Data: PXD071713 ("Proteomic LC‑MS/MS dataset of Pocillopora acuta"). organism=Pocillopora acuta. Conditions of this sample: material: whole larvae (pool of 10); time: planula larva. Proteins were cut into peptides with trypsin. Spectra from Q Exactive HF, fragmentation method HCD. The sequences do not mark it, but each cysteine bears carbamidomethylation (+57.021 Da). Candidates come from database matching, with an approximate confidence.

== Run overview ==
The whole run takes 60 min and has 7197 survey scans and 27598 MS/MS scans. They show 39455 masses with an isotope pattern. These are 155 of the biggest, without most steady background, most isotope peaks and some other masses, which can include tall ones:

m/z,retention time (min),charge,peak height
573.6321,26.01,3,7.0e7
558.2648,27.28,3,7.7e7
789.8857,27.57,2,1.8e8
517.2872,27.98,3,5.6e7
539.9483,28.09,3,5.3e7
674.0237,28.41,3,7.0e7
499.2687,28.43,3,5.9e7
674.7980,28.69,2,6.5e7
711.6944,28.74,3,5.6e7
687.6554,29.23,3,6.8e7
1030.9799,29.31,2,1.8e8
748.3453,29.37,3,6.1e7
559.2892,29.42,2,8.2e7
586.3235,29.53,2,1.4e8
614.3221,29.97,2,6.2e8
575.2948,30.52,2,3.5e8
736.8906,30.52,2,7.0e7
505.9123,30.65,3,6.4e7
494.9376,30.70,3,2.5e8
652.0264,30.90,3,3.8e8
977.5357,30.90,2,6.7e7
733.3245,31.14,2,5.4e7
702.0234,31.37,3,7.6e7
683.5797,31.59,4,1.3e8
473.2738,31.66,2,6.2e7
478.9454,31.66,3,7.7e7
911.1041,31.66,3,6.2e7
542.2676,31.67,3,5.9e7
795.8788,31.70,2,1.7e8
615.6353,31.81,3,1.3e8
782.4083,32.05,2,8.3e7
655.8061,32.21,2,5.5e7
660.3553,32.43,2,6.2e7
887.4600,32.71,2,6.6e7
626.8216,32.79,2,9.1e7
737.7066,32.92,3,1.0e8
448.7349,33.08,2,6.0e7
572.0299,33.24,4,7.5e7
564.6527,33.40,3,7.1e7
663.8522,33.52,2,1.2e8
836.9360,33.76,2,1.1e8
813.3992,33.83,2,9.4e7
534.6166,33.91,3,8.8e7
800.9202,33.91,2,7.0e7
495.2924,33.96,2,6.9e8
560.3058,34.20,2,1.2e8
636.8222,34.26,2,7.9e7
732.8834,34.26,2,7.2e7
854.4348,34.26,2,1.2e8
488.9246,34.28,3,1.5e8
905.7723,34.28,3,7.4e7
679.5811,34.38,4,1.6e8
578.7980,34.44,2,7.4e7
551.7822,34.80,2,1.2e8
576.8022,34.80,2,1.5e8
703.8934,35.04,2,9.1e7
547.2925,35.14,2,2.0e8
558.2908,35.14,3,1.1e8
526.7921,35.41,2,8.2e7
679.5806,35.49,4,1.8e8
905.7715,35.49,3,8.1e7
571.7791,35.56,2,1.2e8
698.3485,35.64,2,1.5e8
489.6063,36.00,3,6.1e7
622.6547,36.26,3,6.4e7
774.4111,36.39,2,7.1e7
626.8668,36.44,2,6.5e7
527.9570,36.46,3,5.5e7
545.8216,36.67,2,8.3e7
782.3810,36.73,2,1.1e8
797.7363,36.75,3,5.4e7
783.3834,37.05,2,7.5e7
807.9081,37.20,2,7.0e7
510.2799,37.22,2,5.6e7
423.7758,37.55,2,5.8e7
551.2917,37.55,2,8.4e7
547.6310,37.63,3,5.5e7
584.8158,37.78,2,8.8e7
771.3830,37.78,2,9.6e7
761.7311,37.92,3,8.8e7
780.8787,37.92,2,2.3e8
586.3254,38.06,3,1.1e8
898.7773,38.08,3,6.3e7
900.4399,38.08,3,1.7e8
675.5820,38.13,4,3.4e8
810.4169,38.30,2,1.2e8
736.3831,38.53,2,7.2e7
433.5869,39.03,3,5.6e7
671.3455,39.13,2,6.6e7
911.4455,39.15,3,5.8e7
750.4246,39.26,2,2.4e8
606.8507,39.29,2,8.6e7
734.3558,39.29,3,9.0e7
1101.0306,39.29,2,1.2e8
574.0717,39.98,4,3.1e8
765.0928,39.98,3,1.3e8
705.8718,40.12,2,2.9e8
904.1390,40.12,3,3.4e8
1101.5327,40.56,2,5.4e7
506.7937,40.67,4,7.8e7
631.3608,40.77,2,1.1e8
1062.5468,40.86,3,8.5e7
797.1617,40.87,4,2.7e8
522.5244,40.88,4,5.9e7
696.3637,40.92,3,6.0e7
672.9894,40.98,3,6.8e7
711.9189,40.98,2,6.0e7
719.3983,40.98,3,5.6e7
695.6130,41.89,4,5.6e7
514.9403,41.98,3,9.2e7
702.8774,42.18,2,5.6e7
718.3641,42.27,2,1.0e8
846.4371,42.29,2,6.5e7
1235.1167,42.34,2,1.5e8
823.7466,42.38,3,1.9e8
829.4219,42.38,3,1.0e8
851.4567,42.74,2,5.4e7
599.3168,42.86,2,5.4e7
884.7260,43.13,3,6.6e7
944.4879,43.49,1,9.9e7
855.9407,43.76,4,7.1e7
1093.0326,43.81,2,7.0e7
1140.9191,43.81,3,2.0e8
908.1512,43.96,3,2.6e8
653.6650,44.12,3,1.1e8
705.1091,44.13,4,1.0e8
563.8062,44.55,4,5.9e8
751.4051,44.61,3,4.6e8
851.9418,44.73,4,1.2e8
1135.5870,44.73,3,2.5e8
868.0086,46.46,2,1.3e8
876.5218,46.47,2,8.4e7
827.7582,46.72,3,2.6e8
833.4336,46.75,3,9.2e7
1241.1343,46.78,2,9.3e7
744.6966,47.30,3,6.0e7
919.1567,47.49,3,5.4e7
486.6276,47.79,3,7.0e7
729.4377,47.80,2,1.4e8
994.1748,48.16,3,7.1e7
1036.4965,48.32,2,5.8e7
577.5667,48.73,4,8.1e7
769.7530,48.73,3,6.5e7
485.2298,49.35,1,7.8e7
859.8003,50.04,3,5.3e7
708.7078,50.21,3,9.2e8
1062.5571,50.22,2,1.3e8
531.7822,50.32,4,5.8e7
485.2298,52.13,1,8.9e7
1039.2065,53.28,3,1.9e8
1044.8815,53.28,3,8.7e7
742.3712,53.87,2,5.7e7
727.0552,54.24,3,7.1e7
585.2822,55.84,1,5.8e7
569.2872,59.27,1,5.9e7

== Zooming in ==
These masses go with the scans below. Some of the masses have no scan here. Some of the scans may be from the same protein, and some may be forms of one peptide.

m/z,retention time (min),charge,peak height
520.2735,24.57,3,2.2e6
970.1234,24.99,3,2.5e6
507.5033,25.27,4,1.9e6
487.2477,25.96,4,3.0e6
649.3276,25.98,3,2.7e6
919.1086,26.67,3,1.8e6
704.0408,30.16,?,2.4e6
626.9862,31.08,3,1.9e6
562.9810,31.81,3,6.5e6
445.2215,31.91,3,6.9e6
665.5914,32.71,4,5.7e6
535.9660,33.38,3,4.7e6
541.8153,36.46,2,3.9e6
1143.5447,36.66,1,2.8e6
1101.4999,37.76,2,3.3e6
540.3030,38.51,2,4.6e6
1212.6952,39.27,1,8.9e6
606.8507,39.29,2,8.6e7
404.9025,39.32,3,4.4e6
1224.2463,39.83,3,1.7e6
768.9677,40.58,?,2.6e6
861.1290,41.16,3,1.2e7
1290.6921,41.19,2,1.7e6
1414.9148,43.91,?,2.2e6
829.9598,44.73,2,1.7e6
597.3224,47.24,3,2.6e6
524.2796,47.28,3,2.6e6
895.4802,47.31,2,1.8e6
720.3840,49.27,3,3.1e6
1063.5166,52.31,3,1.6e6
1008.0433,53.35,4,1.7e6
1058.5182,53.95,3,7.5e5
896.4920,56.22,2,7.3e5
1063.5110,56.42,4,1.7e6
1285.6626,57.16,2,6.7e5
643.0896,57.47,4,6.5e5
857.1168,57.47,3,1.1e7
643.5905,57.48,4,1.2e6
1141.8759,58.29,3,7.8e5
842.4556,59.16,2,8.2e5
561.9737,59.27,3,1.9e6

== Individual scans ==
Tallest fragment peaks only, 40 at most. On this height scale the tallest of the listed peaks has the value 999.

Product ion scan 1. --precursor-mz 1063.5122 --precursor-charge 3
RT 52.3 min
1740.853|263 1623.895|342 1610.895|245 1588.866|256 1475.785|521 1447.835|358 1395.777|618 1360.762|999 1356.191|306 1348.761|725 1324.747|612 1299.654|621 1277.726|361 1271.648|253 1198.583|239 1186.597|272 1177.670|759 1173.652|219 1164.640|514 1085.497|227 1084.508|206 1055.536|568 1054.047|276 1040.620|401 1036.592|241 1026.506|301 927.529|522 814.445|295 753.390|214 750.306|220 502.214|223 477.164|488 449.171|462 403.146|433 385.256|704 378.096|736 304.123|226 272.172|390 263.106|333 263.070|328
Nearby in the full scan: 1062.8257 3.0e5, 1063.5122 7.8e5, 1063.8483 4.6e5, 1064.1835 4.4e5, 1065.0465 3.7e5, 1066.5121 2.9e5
Assignment: M(ox)DDVLGGLFNPDDGHIDPYSLTQALAIGAR selected as M+1, probability 0.75; else M(ox)DDVLGGLFN(deam)PDDGHIDPYSLTQALAIGAR, probability 0.15
Labelled peaks for the first candidate:
263.070	b2
378.096	b3
449.171	a4
477.164	b4
1055.536	y20++
1299.654	y25++
1356.191	y26++
1360.762	y13
1475.785	y14
1588.866	y15

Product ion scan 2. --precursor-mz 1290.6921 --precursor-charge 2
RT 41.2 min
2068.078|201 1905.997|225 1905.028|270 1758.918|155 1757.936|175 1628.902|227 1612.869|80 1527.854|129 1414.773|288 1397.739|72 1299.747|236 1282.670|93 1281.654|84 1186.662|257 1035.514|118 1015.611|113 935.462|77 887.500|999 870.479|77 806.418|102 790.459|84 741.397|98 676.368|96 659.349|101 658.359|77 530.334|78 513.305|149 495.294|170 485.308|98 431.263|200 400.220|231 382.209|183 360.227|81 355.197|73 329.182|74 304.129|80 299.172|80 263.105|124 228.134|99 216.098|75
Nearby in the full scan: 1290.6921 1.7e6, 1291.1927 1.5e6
Assignment: ALNTLYFETIDLGNKPPYVANVK, probability 0.99
Labelled peaks:
216.098	int(NT)
228.134	int(LN)
299.172	b3
329.182	int(LNT)
360.227	y3
382.209	b4-H2O
400.220	b4
431.263	y4
485.308	a5
495.294	b5-H2O
513.305	b5
530.334	y5
658.359	b6-H2O
659.349	b6-NH3
676.368	b6
790.459	y7
806.418	b7-NH3
870.479	y8-NH3
887.500	y8
935.462	b8-NH3
1035.514	b9-H2O
1186.662	y11
1281.654	b11
1299.747	y12
1397.739	y13-NH3
1414.773	y13
1527.854	y14
1628.902	y15
1757.936	y16
1905.028	y17
2068.078	y18

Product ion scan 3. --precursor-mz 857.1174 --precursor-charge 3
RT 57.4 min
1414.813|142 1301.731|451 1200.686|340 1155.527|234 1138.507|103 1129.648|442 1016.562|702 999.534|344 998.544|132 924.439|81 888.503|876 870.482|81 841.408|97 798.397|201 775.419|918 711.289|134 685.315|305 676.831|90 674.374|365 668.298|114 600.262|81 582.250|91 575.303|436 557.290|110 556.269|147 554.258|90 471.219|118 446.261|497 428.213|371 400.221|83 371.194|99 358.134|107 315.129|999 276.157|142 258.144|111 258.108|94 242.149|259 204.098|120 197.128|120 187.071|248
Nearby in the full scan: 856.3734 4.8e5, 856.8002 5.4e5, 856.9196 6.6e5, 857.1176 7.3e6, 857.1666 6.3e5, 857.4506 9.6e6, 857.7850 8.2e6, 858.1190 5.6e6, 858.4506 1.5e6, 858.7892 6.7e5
Assignment: DAQIQELNNELTALQLTVEGLEK, probability 0.99
Labelled peaks:
187.071	b2
242.149	int(QI)
258.108	int(QE)
258.144	y2-H2O
276.157	y2
315.129	b3
358.134	int(NNE)
371.194	int(IQE)
400.221	a4
428.213	b4
446.261	y4
471.219	int(ELNN)
556.269	b5
557.290	y5-H2O
575.303	y5
674.374	y6
685.315	b6
775.419	y7
798.397	b7
888.503	y8
998.544	y9-H2O
999.534	y9-NH3
1016.562	y9
1129.648	y10
1138.507	b10-NH3
1155.527	b10
1200.686	y11
1301.731	y12
1414.813	y13

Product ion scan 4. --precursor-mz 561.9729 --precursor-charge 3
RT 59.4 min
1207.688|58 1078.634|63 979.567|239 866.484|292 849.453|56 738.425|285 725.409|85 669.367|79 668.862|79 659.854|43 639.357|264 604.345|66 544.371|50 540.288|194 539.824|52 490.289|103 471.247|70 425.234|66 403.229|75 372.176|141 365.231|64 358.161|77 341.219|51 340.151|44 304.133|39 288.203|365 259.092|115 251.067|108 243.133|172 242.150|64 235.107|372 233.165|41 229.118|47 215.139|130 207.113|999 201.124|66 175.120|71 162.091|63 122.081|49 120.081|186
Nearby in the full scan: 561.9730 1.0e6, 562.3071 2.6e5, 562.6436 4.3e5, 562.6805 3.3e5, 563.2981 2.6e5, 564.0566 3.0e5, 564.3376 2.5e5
Assignment: SFLEEVLQVVHDLR, probability 0.99
Labelled peaks:
120.081	Imm-F
175.120	y1
201.124	int(EV-CO)
207.113	a2
215.139	int(LE-CO)
229.118	int(EV)
235.107	b2
242.150	int(LQ)
243.133	int(LE)
259.092	int(EE)
288.203	y2
340.151	int(EEV-H2O)
341.219	int(VLQ)
358.161	int(EEV)
372.176	int(LEE)
403.229	y3
425.234	y7-NH3++
471.247	int(LEEV)
490.289	y8++
539.824	y9++
540.288	y4
604.345	y10++
639.357	y5
659.854	y11-H2O++
668.862	y11++
669.367	y11++ isotope
725.409	y12++
738.425	y6
849.453	y7-NH3
866.484	y7
979.567	y8
1078.634	y9
1207.688	y10

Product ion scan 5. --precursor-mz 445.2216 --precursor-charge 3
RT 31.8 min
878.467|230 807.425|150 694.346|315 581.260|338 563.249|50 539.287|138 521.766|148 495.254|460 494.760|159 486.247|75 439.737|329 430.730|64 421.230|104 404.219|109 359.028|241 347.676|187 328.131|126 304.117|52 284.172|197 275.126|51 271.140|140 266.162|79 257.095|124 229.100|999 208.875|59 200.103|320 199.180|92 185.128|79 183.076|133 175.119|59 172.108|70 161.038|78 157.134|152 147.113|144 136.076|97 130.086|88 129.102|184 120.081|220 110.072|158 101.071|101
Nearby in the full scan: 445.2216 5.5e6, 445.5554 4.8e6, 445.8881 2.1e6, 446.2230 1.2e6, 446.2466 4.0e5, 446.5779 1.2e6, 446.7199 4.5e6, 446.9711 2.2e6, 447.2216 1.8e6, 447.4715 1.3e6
Assignment: LCAEDVDEVKR, probability 0.50; else LDSALVENEESK, probability 0.15
Labelled peaks for the first candidate:
175.119	y1
266.162	y4++
430.730	y7++
486.247	y8-H2O++
495.254	y8++
521.766	y9-H2O++

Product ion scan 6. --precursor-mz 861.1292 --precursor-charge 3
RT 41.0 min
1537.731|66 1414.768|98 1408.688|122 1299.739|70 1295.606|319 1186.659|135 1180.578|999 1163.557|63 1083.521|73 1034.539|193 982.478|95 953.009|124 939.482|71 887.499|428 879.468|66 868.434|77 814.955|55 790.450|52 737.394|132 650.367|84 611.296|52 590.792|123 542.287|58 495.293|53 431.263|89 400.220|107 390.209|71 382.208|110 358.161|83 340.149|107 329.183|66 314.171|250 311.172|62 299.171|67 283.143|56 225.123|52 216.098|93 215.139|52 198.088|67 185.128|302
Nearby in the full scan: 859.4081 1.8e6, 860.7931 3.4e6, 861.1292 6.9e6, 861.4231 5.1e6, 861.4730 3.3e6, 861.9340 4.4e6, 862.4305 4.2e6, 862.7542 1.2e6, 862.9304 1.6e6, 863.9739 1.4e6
Assignment: ALNTLYFETIDLGNKPPYVANVK selected as M+1, probability 0.99
Labelled peaks:
185.128	b2
299.171	b3
311.172	int(LNT-H2O)
329.183	int(LNT)
382.208	b4-H2O
400.220	b4
431.263	y4
495.293	b5-H2O
650.367	y12++
790.450	y7
814.955	y15++
879.468	y16++
887.499	y8
953.009	y17++
1034.539	y18++
1186.659	y11
1299.739	y12
1414.768	y13

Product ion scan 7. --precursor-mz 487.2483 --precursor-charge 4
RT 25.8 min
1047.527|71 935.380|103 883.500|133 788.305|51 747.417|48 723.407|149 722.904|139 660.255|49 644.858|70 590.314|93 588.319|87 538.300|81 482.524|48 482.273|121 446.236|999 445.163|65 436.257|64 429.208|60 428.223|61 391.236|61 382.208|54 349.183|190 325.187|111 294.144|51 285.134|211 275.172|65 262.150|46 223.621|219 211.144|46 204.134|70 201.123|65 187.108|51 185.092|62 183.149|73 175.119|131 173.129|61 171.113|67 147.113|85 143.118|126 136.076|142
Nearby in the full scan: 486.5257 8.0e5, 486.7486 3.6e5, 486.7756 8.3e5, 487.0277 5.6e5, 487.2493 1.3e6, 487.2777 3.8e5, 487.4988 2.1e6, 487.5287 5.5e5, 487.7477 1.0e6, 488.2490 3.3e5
Assignment: FHCTNAGFKPLNIPSSR, probability 0.99
Labelled peaks:
175.119	y1
183.149	int(PL-CO)
185.092	int(PS)
211.144	int(PL)
223.621	y4++
262.150	y2
285.134	b2
325.187	int(PLN)
349.183	y3
428.223	y4-H2O
429.208	y4-NH3
445.163	b3
446.236	y4
660.255	b5
883.500	y8
935.380	b8

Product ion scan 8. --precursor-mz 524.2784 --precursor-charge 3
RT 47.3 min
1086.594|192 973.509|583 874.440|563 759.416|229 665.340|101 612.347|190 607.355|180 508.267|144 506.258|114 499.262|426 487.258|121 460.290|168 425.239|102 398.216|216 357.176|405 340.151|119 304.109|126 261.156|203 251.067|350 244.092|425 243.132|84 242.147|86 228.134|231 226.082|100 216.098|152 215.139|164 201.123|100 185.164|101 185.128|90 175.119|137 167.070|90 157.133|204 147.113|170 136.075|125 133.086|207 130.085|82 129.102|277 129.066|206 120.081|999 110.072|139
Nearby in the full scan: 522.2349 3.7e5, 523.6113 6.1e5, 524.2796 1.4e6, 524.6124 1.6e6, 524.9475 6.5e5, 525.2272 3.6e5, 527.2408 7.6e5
Assignment: GALNEIVDFITHNK, probability 0.99
Labelled peaks:
110.072	Imm-H
120.081	Imm-F
129.066	b2
129.102	y1-H2O
130.085	y1-NH3
147.113	y1
157.133	int(AL-CO)
185.128	int(AL)
215.139	int(IT)
216.098	int(NE-CO)
226.082	int(NE-H2O)
228.134	int(LN)
242.147	b3
243.132	int(EI)
244.092	int(NE)
261.156	y2
357.176	int(LNE)
398.216	y3
487.258	y8++
499.262	y4
612.347	y5
665.340	y11++
759.416	y6
874.440	y7
973.509	y8
1086.594	y9

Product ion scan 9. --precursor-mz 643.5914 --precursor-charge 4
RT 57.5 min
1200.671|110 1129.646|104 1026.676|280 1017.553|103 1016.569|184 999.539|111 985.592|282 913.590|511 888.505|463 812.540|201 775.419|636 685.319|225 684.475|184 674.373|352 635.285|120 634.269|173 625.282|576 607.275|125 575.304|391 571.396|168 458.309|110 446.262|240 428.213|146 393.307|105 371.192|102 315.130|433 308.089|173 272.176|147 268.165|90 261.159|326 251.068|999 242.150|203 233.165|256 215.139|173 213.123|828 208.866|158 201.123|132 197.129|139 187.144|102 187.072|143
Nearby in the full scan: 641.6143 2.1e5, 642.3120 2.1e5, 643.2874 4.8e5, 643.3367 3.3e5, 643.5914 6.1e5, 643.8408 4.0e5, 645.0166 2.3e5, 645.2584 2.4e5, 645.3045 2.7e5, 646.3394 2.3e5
Assignment: DAQIQELNNELTALQLTVEGLEK selected as M+2, probability 0.95
Labelled peaks:
187.072	b2
315.130	b3
371.192	int(IQE)
428.213	b4
446.262	y4
575.304	y5
674.373	y6
685.319	b6
775.419	y7
888.505	y8
999.539	y9-NH3
1016.569	y9
1129.646	y10
1200.671	y11

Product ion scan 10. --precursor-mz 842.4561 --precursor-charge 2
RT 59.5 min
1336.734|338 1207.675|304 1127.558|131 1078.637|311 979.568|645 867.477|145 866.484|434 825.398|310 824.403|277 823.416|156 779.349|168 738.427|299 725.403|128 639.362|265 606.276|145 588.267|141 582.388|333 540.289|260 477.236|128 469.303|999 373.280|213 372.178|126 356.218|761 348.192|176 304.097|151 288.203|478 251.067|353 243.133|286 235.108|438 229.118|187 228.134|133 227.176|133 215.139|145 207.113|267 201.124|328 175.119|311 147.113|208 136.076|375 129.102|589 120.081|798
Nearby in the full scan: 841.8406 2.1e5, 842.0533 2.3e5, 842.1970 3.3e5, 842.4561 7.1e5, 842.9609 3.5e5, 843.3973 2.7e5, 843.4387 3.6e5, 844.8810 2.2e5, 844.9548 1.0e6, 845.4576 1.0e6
The same neutral mass as scan 4, at another charge and at about the same time. Recurring here: that scan's y4, y5, y6, y7, y8, y9, y10 and y12++.
Assignment: SFLEEVLQVVHDLR, probability 0.99
Labelled peaks:
120.081	Imm-F
175.119	y1
201.124	int(EV-CO)
207.113	a2
215.139	int(LE-CO)
228.134	int(QV)
229.118	int(EV)
235.108	b2
243.133	int(LE)
288.203	y2
348.192	b3
372.178	int(LEE)
477.236	b4
540.289	y4
588.267	b5-H2O
606.276	b5
639.362	y5
725.403	y12++
738.427	y6
866.484	y7
979.568	y8
1078.637	y9
1207.675	y10

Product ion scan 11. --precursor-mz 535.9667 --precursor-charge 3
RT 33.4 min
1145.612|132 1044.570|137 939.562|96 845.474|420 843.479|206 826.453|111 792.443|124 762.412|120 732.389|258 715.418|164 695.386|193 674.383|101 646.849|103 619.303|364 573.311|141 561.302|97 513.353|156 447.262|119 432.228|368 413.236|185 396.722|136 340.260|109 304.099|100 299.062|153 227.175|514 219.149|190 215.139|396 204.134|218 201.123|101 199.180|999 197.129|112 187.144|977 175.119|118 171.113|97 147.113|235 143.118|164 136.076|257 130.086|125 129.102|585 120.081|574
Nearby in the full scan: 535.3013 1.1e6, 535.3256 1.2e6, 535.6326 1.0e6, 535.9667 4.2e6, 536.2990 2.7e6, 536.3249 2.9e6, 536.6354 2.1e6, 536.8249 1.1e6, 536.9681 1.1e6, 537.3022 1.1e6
Assignment: TLVFTGAELLNKDGK, probability 0.99
Labelled peaks:
120.081	Imm-F
129.102	y1-H2O
130.086	y1-NH3
147.113	y1
187.144	a2
197.129	b2-H2O
204.134	y2
215.139	b2
447.262	y4
561.302	y5
573.311	y11++
646.849	y12++
674.383	y6
1044.570	y10
1145.612	y11

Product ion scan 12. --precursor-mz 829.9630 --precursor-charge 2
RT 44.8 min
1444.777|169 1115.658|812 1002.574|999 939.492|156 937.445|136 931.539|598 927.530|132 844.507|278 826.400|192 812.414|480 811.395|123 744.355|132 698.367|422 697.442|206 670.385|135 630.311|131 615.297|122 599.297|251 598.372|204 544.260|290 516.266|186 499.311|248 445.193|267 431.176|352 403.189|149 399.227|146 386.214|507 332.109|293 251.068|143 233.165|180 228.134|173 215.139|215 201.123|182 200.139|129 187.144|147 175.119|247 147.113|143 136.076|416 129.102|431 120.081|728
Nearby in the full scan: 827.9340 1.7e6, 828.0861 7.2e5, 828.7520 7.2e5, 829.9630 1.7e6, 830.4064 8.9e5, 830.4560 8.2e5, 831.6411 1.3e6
Assignment: ITDDVIASFVVLPNR, probability 0.99
Labelled peaks:
120.081	Imm-F
175.119	y1
187.144	a2
215.139	b2
332.109	int(TDD)
386.214	y3
399.227	int(DVIA)
431.176	int(TDDV)
445.193	b4
516.266	a5
544.260	b5
598.372	y5
697.442	y6
844.507	y7
931.539	y8
1002.574	y9
1115.658	y10
1444.777	y13

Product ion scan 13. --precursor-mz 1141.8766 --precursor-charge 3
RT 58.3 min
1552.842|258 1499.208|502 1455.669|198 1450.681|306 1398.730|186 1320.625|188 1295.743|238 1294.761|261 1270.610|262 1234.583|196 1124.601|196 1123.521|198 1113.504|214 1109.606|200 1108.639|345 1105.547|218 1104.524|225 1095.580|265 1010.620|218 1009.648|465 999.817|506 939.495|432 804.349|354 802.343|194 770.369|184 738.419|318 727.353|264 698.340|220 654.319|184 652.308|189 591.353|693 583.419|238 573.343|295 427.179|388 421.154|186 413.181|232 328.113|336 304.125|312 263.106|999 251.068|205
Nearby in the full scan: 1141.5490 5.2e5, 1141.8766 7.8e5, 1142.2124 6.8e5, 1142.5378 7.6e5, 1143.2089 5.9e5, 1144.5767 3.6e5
Assignment: VPDDPPYTAFLGNLSYDVDRDDIFEFFAGK, probability 0.60
Labelled peaks:
427.179	b4
698.340	y6
1234.583	y21++
1320.625	y23++
1450.681	y25++
1499.208	y26++

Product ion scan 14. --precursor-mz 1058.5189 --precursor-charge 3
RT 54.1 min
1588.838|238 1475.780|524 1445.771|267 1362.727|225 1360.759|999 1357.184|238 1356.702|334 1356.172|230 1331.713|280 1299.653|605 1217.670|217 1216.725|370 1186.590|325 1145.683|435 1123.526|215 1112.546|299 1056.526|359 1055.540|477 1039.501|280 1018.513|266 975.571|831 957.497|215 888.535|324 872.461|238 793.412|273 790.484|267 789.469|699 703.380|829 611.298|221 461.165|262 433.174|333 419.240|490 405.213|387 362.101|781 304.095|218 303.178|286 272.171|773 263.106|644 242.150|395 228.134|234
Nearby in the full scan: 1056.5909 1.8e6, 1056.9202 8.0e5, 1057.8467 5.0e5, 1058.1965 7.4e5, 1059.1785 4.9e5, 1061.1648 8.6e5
Assignment: MDDVLGGLFNPDDGHIDPYSLTQALAIGAR selected as M+2, probability 0.90
Labelled peaks:
228.134	int(LGG)
242.150	int(AIG)
303.178	y3
362.101	b3
433.174	a4
461.165	b4
1055.540	y20++
1112.546	y21++
1299.653	y25++
1356.172	y26++
1360.759	y13
1475.780	y14

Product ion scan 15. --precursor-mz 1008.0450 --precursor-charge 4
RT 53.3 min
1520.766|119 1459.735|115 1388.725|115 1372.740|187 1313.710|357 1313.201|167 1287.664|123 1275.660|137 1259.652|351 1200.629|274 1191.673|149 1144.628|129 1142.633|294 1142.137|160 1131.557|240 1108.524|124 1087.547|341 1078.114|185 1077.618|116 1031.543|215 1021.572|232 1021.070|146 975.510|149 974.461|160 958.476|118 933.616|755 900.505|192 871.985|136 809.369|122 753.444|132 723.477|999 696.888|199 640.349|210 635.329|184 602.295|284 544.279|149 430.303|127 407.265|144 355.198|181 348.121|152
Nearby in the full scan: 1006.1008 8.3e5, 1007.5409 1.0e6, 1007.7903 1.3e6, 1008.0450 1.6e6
Assignment: unidentified

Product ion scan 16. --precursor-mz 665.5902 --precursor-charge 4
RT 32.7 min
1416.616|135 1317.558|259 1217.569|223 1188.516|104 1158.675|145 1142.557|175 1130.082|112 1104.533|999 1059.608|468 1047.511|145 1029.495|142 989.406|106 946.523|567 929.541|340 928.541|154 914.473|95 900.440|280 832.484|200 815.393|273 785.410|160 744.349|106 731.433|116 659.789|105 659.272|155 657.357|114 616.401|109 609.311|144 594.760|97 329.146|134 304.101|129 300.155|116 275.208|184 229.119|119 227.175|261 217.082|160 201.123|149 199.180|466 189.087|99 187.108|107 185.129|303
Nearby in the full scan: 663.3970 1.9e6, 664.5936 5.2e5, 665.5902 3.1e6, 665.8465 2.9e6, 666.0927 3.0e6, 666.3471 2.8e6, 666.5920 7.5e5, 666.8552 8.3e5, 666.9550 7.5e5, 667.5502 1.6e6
Assignment: ALDTDEDGRVTAQEVINTDLLDKK, probability 0.90
Labelled peaks:
185.129	b2
187.108	y3-NH3++
275.208	y2
300.155	b3
329.146	int(AQE)
616.401	y5
731.433	y6
832.484	y7
946.523	y8
1059.608	y9
1130.082	y20++
1158.675	y10

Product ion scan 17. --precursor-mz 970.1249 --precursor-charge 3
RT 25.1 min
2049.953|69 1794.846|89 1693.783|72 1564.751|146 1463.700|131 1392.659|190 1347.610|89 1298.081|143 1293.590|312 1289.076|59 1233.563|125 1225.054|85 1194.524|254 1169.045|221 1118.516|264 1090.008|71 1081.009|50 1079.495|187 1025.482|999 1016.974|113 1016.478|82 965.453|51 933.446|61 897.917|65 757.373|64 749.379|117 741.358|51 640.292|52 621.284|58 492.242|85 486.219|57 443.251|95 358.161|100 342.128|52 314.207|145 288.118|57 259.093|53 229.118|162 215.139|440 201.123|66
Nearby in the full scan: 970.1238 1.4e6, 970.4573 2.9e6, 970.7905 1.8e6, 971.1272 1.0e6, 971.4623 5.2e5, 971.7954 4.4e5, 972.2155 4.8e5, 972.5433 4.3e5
Assignment: TIVEETGEPSATETAVVDNTDKESTER, probability 0.99
Labelled peaks:
201.123	int(VE-CO)
215.139	b2
229.118	int(VE)
259.093	int(EE)
288.118	int(ETG)
314.207	b3
358.161	int(VEE)
443.251	b4
486.219	int(PSATE)
492.242	y4
621.284	y5
749.379	y6
897.917	y16++
933.446	y17++
965.453	y8
1016.478	y19-H2O++
1016.974	y19-NH3++
1025.482	y19++
1079.495	y9
1081.009	y20-H2O++
1090.008	y20++
1118.516	y21++
1169.045	y22++
1194.524	y10
1225.054	y23-NH3++
1233.563	y23++
1289.076	y24-H2O++
1293.590	y11
1298.081	y24++
1347.610	y25++
1392.659	y12
1463.700	y13
1564.751	y14
1693.783	y15
1794.846	y16
2049.953	y19

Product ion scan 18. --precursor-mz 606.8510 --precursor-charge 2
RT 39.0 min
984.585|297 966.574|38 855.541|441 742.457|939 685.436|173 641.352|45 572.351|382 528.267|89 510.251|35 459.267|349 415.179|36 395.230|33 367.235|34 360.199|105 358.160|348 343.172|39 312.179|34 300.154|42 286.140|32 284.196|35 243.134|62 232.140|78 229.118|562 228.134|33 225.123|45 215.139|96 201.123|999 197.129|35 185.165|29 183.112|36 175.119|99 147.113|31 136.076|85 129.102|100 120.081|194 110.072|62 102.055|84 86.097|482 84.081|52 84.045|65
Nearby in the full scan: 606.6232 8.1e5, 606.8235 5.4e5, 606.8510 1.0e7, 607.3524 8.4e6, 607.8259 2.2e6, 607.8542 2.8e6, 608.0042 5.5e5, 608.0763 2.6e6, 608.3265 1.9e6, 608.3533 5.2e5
Assignment: DIELGLIVQGR, probability 0.99
Labelled peaks:
84.045	Imm-E-H2O
86.097	Imm-L/I
102.055	Imm-E
175.119	y1
201.123	a2
215.139	int(IE-CO)
225.123	int(IE-H2O)
228.134	int(VQ)
229.118	b2
232.140	y2
243.134	int(IE)
284.196	int(LGL)
300.154	int(ELG)
343.172	y3-NH3
358.160	b3
360.199	y3
459.267	y4
510.251	b5-H2O
528.267	b5
572.351	y5
641.352	b6
685.436	y6
742.457	y7
855.541	y8
966.574	y9-H2O
984.585	y9

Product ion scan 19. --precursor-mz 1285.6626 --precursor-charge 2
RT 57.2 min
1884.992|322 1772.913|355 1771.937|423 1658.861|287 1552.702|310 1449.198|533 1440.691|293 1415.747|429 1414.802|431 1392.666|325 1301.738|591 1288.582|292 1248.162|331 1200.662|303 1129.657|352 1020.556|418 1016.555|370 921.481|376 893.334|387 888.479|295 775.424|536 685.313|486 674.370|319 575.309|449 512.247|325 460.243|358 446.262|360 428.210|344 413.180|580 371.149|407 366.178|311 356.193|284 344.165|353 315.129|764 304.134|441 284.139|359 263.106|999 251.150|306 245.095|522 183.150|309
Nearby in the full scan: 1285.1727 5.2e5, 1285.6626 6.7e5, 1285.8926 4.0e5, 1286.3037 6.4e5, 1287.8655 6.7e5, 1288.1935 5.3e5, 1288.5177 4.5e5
Assignment: DAQIQELNNELTALQLTVEGLEK selected as M+1, probability 0.40; else DAQIQELNN(deam)ELTALQLTVEGLEK, probability 0.40; else DAQIQELN(deam)NELTALQLTVEGLEK, probability 0.10
Labelled peaks for the first candidate:
315.129	b3
428.210	b4
446.262	y4
575.309	y5
674.370	y6
685.313	b6
775.424	y7
1016.555	y9
1129.657	y10
1200.662	y11
1301.738	y12
1414.802	y13
1440.691	b13
1771.937	y16
1884.992	y17

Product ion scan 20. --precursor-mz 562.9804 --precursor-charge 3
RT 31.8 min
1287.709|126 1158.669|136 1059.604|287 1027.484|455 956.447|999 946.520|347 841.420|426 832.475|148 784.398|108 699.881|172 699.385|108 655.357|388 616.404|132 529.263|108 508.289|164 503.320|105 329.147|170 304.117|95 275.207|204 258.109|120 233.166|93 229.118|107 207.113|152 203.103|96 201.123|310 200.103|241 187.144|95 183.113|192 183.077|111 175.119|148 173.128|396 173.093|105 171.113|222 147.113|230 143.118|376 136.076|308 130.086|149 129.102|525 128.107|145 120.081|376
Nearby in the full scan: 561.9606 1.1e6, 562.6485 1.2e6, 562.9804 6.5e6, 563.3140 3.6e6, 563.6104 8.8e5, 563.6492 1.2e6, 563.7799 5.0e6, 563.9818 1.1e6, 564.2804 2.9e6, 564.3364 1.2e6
Compared with scan 16, the neutral mass is about 972.41 Da lighter. Shared peaks include that scan's y2, y5, y7, y8, y9 and y10.
Assignment: VTAQEVINTDLLDKK, probability 0.99
Labelled peaks:
129.102	y1-H2O
130.086	y1-NH3
147.113	y1
173.128	a2
183.113	b2-H2O
201.123	b2
275.207	y2
329.147	int(AQE)
503.320	y4
529.263	b5
616.404	y5
699.385	y12-H2O++
699.881	y12-NH3++
832.475	y7
946.520	y8
1059.604	y9
1158.669	y10
1287.709	y11

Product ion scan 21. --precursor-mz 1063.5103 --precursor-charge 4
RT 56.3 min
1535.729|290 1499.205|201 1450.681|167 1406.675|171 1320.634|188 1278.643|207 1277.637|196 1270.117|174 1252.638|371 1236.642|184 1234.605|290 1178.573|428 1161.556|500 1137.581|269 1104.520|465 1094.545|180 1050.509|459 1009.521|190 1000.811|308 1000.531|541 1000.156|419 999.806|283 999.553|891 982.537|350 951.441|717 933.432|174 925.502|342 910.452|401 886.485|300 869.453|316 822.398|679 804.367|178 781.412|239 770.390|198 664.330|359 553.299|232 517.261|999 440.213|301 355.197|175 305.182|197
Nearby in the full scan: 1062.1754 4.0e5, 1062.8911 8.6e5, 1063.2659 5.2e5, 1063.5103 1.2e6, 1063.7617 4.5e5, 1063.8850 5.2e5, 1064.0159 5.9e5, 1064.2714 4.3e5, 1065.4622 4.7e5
Assignment: GPDIDVTKVPDDPPYTAFLGNLSYDVDRDDIFEFFAGK selected as M+2, probability 0.60
Labelled peaks:
664.330	y11-NH3++
925.502	b9
999.806	y26+++
1104.520	y19++
1137.581	b11
1234.605	y21++
1270.117	y22++
1320.634	y23++
1450.681	y25++
1499.205	y26++

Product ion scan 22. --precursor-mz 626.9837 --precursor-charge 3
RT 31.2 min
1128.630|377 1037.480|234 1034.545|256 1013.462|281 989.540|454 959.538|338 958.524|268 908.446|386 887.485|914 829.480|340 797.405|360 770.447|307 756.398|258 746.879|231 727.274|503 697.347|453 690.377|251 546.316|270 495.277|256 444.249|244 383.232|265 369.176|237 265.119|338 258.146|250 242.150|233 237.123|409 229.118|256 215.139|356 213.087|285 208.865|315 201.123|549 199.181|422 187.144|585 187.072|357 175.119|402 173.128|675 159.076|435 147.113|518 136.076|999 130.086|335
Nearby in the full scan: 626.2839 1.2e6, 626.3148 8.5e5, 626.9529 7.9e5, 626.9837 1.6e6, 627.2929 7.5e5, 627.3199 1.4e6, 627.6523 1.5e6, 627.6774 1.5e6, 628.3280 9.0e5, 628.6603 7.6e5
Assignment: DGLTVEETFPLKESGEK, probability 0.90
Labelled peaks:
130.086	y1-NH3
147.113	y1
258.146	a3
369.176	b4-H2O
444.249	y8++
697.347	y12++
746.879	y13++
797.405	y14++
887.485	y8
1034.545	y9

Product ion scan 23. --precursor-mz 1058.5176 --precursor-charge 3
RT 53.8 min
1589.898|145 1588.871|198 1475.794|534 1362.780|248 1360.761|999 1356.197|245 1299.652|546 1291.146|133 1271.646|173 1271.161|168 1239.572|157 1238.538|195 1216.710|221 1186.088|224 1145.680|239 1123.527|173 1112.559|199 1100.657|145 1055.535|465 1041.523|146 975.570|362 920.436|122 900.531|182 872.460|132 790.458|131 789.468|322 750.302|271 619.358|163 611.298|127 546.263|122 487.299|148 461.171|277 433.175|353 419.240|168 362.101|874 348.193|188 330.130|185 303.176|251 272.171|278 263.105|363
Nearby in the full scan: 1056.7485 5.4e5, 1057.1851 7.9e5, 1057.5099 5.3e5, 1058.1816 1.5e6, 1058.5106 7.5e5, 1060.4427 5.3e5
Assignment: MDDVLGGLFNPDDGHIDPYSLTQALAIGAR selected as M+2, probability 0.90
Labelled peaks:
303.176	y3
330.130	int(DDV)
362.101	b3
433.175	a4
461.171	b4
487.299	y5
900.531	y9
1055.535	y20++
1100.657	y11
1112.559	y21++
1186.088	y22++
1291.146	y25-NH3++
1299.652	y25++
1356.197	y26++
1360.761	y13
1475.794	y14
1588.871	y15

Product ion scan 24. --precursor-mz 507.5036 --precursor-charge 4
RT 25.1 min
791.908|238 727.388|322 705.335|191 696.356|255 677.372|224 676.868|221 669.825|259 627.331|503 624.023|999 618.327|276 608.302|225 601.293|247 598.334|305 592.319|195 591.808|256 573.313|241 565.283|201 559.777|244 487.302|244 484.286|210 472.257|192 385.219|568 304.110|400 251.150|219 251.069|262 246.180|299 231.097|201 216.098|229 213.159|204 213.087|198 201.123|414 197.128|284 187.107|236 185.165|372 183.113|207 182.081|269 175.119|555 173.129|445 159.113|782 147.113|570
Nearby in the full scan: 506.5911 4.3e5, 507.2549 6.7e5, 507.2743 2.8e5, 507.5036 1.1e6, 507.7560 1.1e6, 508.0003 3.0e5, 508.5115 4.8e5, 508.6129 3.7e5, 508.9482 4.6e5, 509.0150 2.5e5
Assignment: KGTM(ox)QETVEEGEEFLKR, probability 0.40
Labelled peaks:
175.119	y1
559.777	y9-H2O++
618.327	y10++

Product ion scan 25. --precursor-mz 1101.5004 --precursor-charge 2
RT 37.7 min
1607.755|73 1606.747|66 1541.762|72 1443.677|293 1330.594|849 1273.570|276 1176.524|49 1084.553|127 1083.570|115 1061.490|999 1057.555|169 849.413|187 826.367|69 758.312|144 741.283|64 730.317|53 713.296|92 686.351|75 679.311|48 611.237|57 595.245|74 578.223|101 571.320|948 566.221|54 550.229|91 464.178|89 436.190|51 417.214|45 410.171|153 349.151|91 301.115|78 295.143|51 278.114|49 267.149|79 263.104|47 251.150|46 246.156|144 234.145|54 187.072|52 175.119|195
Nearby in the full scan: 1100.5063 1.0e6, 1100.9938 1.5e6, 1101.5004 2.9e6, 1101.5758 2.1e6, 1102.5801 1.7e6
Assignment: FFDANYIGPDPDYDPVEAR selected as M+1, probability 0.99
Labelled peaks:
175.119	y1
187.072	int(DA)
246.156	y2
263.104	int(FD)
267.149	a2
278.114	int(NY)
295.143	b2
301.115	int(DAN)
349.151	int(ANY)
410.171	b3
464.178	int(DANY)
571.320	y5
578.223	b5-NH3
595.245	b5
686.351	y6
730.317	a6
741.283	b6-NH3
758.312	b6
849.413	y7
1061.490	y9
1176.524	y10
1273.570	y11
1330.594	y12
1443.677	y13
1606.747	y14
1607.755	y14 isotope

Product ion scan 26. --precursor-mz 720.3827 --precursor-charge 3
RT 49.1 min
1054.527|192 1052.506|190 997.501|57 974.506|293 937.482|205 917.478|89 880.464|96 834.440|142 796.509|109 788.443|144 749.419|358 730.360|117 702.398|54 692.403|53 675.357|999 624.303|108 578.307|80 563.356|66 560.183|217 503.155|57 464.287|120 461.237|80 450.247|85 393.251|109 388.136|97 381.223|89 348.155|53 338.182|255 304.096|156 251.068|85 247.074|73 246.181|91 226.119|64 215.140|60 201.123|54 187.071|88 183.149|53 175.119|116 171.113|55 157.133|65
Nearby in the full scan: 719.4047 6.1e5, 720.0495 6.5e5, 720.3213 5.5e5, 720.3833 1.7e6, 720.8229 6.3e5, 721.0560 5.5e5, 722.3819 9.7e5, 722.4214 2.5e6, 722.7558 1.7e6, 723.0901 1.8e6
Assignment: no peptide assigned

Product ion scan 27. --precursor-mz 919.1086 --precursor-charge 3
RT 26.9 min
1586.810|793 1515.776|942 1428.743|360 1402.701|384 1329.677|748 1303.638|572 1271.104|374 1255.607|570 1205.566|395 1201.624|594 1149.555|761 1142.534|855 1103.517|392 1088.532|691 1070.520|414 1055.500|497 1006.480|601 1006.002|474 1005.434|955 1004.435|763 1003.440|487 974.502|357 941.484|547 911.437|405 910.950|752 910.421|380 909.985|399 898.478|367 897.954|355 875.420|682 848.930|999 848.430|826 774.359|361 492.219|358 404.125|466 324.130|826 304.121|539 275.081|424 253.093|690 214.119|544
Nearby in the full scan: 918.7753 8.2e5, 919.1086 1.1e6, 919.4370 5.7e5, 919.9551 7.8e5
Assignment: NVNEGTEESVGAAQIISHPQYNSPGR selected as M+1, probability 0.90
Labelled peaks:
214.119	b2
848.430	y16++
848.930	y16++ isotope
897.954	y17++
910.421	b18-NH3++
941.484	y18++
1006.002	y19++
1055.500	y9
1070.520	y20++
1142.534	y10
1149.555	y22++
1205.566	y23-NH3++
1255.607	y11
1271.104	y24++

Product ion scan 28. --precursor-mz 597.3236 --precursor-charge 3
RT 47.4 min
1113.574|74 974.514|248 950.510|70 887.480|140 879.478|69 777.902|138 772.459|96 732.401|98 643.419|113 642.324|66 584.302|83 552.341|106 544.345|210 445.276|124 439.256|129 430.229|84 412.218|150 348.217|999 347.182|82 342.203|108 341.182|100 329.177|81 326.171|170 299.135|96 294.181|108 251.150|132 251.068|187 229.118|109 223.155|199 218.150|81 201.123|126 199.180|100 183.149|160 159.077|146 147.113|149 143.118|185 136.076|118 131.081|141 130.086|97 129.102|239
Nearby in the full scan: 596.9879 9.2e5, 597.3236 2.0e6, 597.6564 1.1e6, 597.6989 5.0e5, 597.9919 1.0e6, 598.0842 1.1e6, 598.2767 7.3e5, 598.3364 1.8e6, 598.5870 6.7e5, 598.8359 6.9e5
Assignment: SAASIISSVSDEVVNIAK, probability 0.99
Labelled peaks:
129.102	y1-H2O
130.086	y1-NH3
131.081	a2
147.113	y1
159.077	b2
201.123	y2-NH3
218.150	y2
299.135	b4-H2O
412.218	b5-H2O
430.229	b5
445.276	y4
544.345	y5
643.419	y6
772.459	y7
887.480	y8
974.514	y9

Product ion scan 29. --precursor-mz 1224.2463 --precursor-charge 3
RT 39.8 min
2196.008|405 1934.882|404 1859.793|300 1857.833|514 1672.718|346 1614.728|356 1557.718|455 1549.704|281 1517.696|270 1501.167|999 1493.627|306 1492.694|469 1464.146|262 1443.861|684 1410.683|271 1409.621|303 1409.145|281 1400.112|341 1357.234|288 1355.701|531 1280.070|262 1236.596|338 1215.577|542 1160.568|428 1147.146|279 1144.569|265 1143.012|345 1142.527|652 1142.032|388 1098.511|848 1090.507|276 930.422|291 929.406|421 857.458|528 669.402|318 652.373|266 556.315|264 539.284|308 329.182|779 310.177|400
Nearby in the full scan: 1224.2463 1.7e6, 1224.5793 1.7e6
Assignment: TLNLNLGQQEEFSPLQGQCFEYTDREYVYK selected as M+1, probability 0.90
Labelled peaks:
310.177	y2
329.182	b3
539.284	b5-NH3
556.315	b5
652.373	b6-NH3
669.402	b6
857.458	y6
929.406	y14++
1098.511	y17++
1142.032	y18++
1142.527	y18++ isotope
1215.577	y19++
1236.596	y9
1280.070	y20++
1400.112	y22-NH3++
1464.146	y23-NH3++
1501.167	y24++
1549.704	b26++
1557.718	y25++
1614.728	y26++
1672.718	y12
1857.833	y14
2196.008	y17

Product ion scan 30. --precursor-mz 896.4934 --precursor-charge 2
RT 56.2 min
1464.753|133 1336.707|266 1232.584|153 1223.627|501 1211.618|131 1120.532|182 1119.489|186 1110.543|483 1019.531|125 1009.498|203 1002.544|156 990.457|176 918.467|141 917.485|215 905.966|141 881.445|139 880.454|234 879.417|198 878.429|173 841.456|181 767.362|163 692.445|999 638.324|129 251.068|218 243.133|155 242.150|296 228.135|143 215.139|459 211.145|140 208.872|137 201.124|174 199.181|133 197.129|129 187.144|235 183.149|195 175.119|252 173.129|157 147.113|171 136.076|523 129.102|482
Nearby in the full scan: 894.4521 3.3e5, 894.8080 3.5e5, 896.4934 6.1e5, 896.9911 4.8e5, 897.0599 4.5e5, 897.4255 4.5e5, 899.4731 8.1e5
Assignment: TLIQILTELEYSGVGR, probability 0.99
Labelled peaks:
136.076	Imm-Y
175.119	y1
187.144	a2
197.129	b2-H2O
215.139	b2
638.324	y6
767.362	y7
880.454	y8
1009.498	y9
1110.543	y10
1223.627	y11
1336.707	y12
1464.753	y13

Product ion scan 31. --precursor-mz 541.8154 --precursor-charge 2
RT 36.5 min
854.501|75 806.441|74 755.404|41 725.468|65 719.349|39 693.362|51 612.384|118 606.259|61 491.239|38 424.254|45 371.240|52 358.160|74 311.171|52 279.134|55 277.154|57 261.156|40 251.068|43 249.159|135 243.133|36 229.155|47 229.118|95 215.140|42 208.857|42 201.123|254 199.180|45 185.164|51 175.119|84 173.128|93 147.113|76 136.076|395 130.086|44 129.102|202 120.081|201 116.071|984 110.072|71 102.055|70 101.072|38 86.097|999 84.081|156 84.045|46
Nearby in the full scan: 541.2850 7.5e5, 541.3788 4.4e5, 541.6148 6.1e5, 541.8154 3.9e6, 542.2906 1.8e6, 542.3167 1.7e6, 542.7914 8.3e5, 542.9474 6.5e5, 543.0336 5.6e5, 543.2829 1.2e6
Assignment: DIELAGLPVR, probability 0.98
Labelled peaks:
84.045	Imm-E-H2O
86.097	Imm-L/I
102.055	Imm-E
175.119	y1
201.123	a2
229.118	b2
358.160	b3
371.240	y3
612.384	y6
725.468	y7
854.501	y8

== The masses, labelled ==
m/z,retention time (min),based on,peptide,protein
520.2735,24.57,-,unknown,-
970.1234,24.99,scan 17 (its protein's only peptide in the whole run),TIVEETGEPSATETAVVDNTDKESTER,Uncharacterized protein (A0A3M6U6J8) (rests on one peptide)
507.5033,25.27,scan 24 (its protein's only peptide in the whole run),KGTM(ox)QETVEEGEEFLKR (only a guess),"Uncharacterized protein (A0A3M6V046), if the peptide is right (rests on one peptide)"
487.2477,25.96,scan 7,FHCTNAGFKPLNIPSSR,Glucosidase 2 subunit beta (A0A3M6TFN7)
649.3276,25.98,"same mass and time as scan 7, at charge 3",FHCTNAGFKPLNIPSSR,Glucosidase 2 subunit beta (A0A3M6TFN7)
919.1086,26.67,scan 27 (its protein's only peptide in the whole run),NVNEGTEESVGAAQIISHPQYNSPGR selected as M+1,Peptidase S1 domain-containing protein (A0A3M6U6H2) (rests on one peptide)
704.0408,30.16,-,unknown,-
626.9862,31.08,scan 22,DGLTVEETFPLKESGEK,Uncharacterized protein (A0A3M6TXD9)
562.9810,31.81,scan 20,VTAQEVINTDLLDKK,Glucosidase 2 subunit beta (A0A3M6TFN7)
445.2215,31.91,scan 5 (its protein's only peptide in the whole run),LCAEDVDEVKR (only a guess),"NACHT domain-containing protein (A0A3M6TH34), if the peptide is right (rests on one peptide)"
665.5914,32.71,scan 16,ALDTDEDGRVTAQEVINTDLLDKK,Glucosidase 2 subunit beta (A0A3M6TFN7)
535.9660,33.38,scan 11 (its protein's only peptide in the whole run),TLVFTGAELLNKDGK,Acyl-coenzyme A thioesterase 13 (A0A3M6TB37) (rests on one peptide)
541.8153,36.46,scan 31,DIELAGLPVR,Dimethylglycine dehydrogenase (A0A3M6T5L6)
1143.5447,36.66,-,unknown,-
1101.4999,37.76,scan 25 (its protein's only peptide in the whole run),FFDANYIGPDPDYDPVEAR selected as M+1,Microtubule-associated protein RP/EB family member 1 (A0A3M6UF68) (rests on one peptide)
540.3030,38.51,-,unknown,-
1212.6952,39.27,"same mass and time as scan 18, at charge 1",DIELGLIVQGR,Uncharacterized protein (A0A3M6T7L0)
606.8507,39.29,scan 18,DIELGLIVQGR,Uncharacterized protein (A0A3M6T7L0)
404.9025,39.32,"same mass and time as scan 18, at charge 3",DIELGLIVQGR,Uncharacterized protein (A0A3M6T7L0)
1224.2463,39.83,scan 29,TLNLNLGQQEEFSPLQGQCFEYTDREYVYK selected as M+1,Glucosidase 2 subunit beta (A0A3M6TFN7)
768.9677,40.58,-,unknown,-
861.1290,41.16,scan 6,ALNTLYFETIDLGNKPPYVANVK selected as M+1,Uncharacterized protein (A0A3M6TXD9)
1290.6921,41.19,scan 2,ALNTLYFETIDLGNKPPYVANVK,Uncharacterized protein (A0A3M6TXD9)
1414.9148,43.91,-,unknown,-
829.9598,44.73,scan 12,ITDDVIASFVVLPNR,Uncharacterized protein (A0A3M6TXD9)
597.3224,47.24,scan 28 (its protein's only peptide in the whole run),SAASIISSVSDEVVNIAK,Opine dehydrogenase domain-containing protein (A0A3M6UWH6) (rests on one peptide)
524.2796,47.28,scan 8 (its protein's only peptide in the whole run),GALNEIVDFITHNK,Serine/threonine protein phosphatase 2A regulatory subunit (A0A3M6T7F8) (rests on one peptide)
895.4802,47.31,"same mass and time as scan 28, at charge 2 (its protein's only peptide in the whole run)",SAASIISSVSDEVVNIAK,Opine dehydrogenase domain-containing protein (A0A3M6UWH6) (rests on one peptide)
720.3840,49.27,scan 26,unknown,-
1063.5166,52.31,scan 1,M(ox)DDVLGGLFNPDDGHIDPYSLTQALAIGAR selected as M+1 (uncertain),Dimethylglycine dehydrogenase (A0A3M6T5L6)
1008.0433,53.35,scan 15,unknown,-
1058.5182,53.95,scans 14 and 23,MDDVLGGLFNPDDGHIDPYSLTQALAIGAR selected as M+2,Dimethylglycine dehydrogenase (A0A3M6T5L6)
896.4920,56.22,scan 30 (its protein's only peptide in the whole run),TLIQILTELEYSGVGR,Serine/threonine-protein kinase TOR (A0A3M6UZI7) (rests on one peptide)
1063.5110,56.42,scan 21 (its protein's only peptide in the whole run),GPDIDVTKVPDDPPYTAFLGNLSYDVDRDDIFEFFAGK selected as M+2 (uncertain),"RRM domain-containing protein (A0A3M6TCV5), if the peptide is right (rests on one peptide)"
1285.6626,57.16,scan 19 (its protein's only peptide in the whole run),DAQIQELNNELTALQLTVEGLEK selected as M+1 (modification uncertain),Microtubule-associated protein RP/EB family member 1 (A0A3M6UF68) (rests on one peptide)
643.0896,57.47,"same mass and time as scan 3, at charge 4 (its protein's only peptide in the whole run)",DAQIQELNNELTALQLTVEGLEK,Microtubule-associated protein RP/EB family member 1 (A0A3M6UF68) (rests on one peptide)
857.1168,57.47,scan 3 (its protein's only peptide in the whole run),DAQIQELNNELTALQLTVEGLEK,Microtubule-associated protein RP/EB family member 1 (A0A3M6UF68) (rests on one peptide)
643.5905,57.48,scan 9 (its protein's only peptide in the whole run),DAQIQELNNELTALQLTVEGLEK selected as M+2,Microtubule-associated protein RP/EB family member 1 (A0A3M6UF68) (rests on one peptide)
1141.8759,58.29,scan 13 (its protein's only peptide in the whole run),VPDDPPYTAFLGNLSYDVDRDDIFEFFAGK (uncertain),"RRM domain-containing protein (A0A3M6TCV5), if the peptide is right (rests on one peptide)"
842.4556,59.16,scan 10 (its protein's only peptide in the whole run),SFLEEVLQVVHDLR,Pyridoxal kinase (A0A3M6V1M7) (rests on one peptide)
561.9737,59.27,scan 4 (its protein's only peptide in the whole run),SFLEEVLQVVHDLR,Pyridoxal kinase (A0A3M6V1M7) (rests on one peptide)

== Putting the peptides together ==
- Scans 1, 14, 23 and 31: 2 peptides of Dimethylglycine dehydrogenase (pdam_00015006, A0A3M6T5L6, Pocillopora damicornis). These scans cover residues 183-212 and 665-674 of its 875 residues.
- Scans 2, 6, 12 and 22: 3 peptides of Uncharacterized protein (pdam_00024017, A0A3M6TXD9, Pocillopora damicornis). These scans cover residues 145-167, 263-277 and 529-545 of its 762 residues.
- Scans 3, 9, 19 and 25: 2 peptides of Microtubule-associated protein RP/EB family member 1 (pdam_00003711, A0A3M6UF68, Pocillopora damicornis). These scans cover residues 128-146 and 240-262 of its 323 residues.
- Scans 7, 16, 20 and 29: 4 peptides of Glucosidase 2 subunit beta (pdam_00002283, A0A3M6TFN7, Pocillopora damicornis). These scans cover residues 88-104, 233-256 and 425-454 of its 556 residues.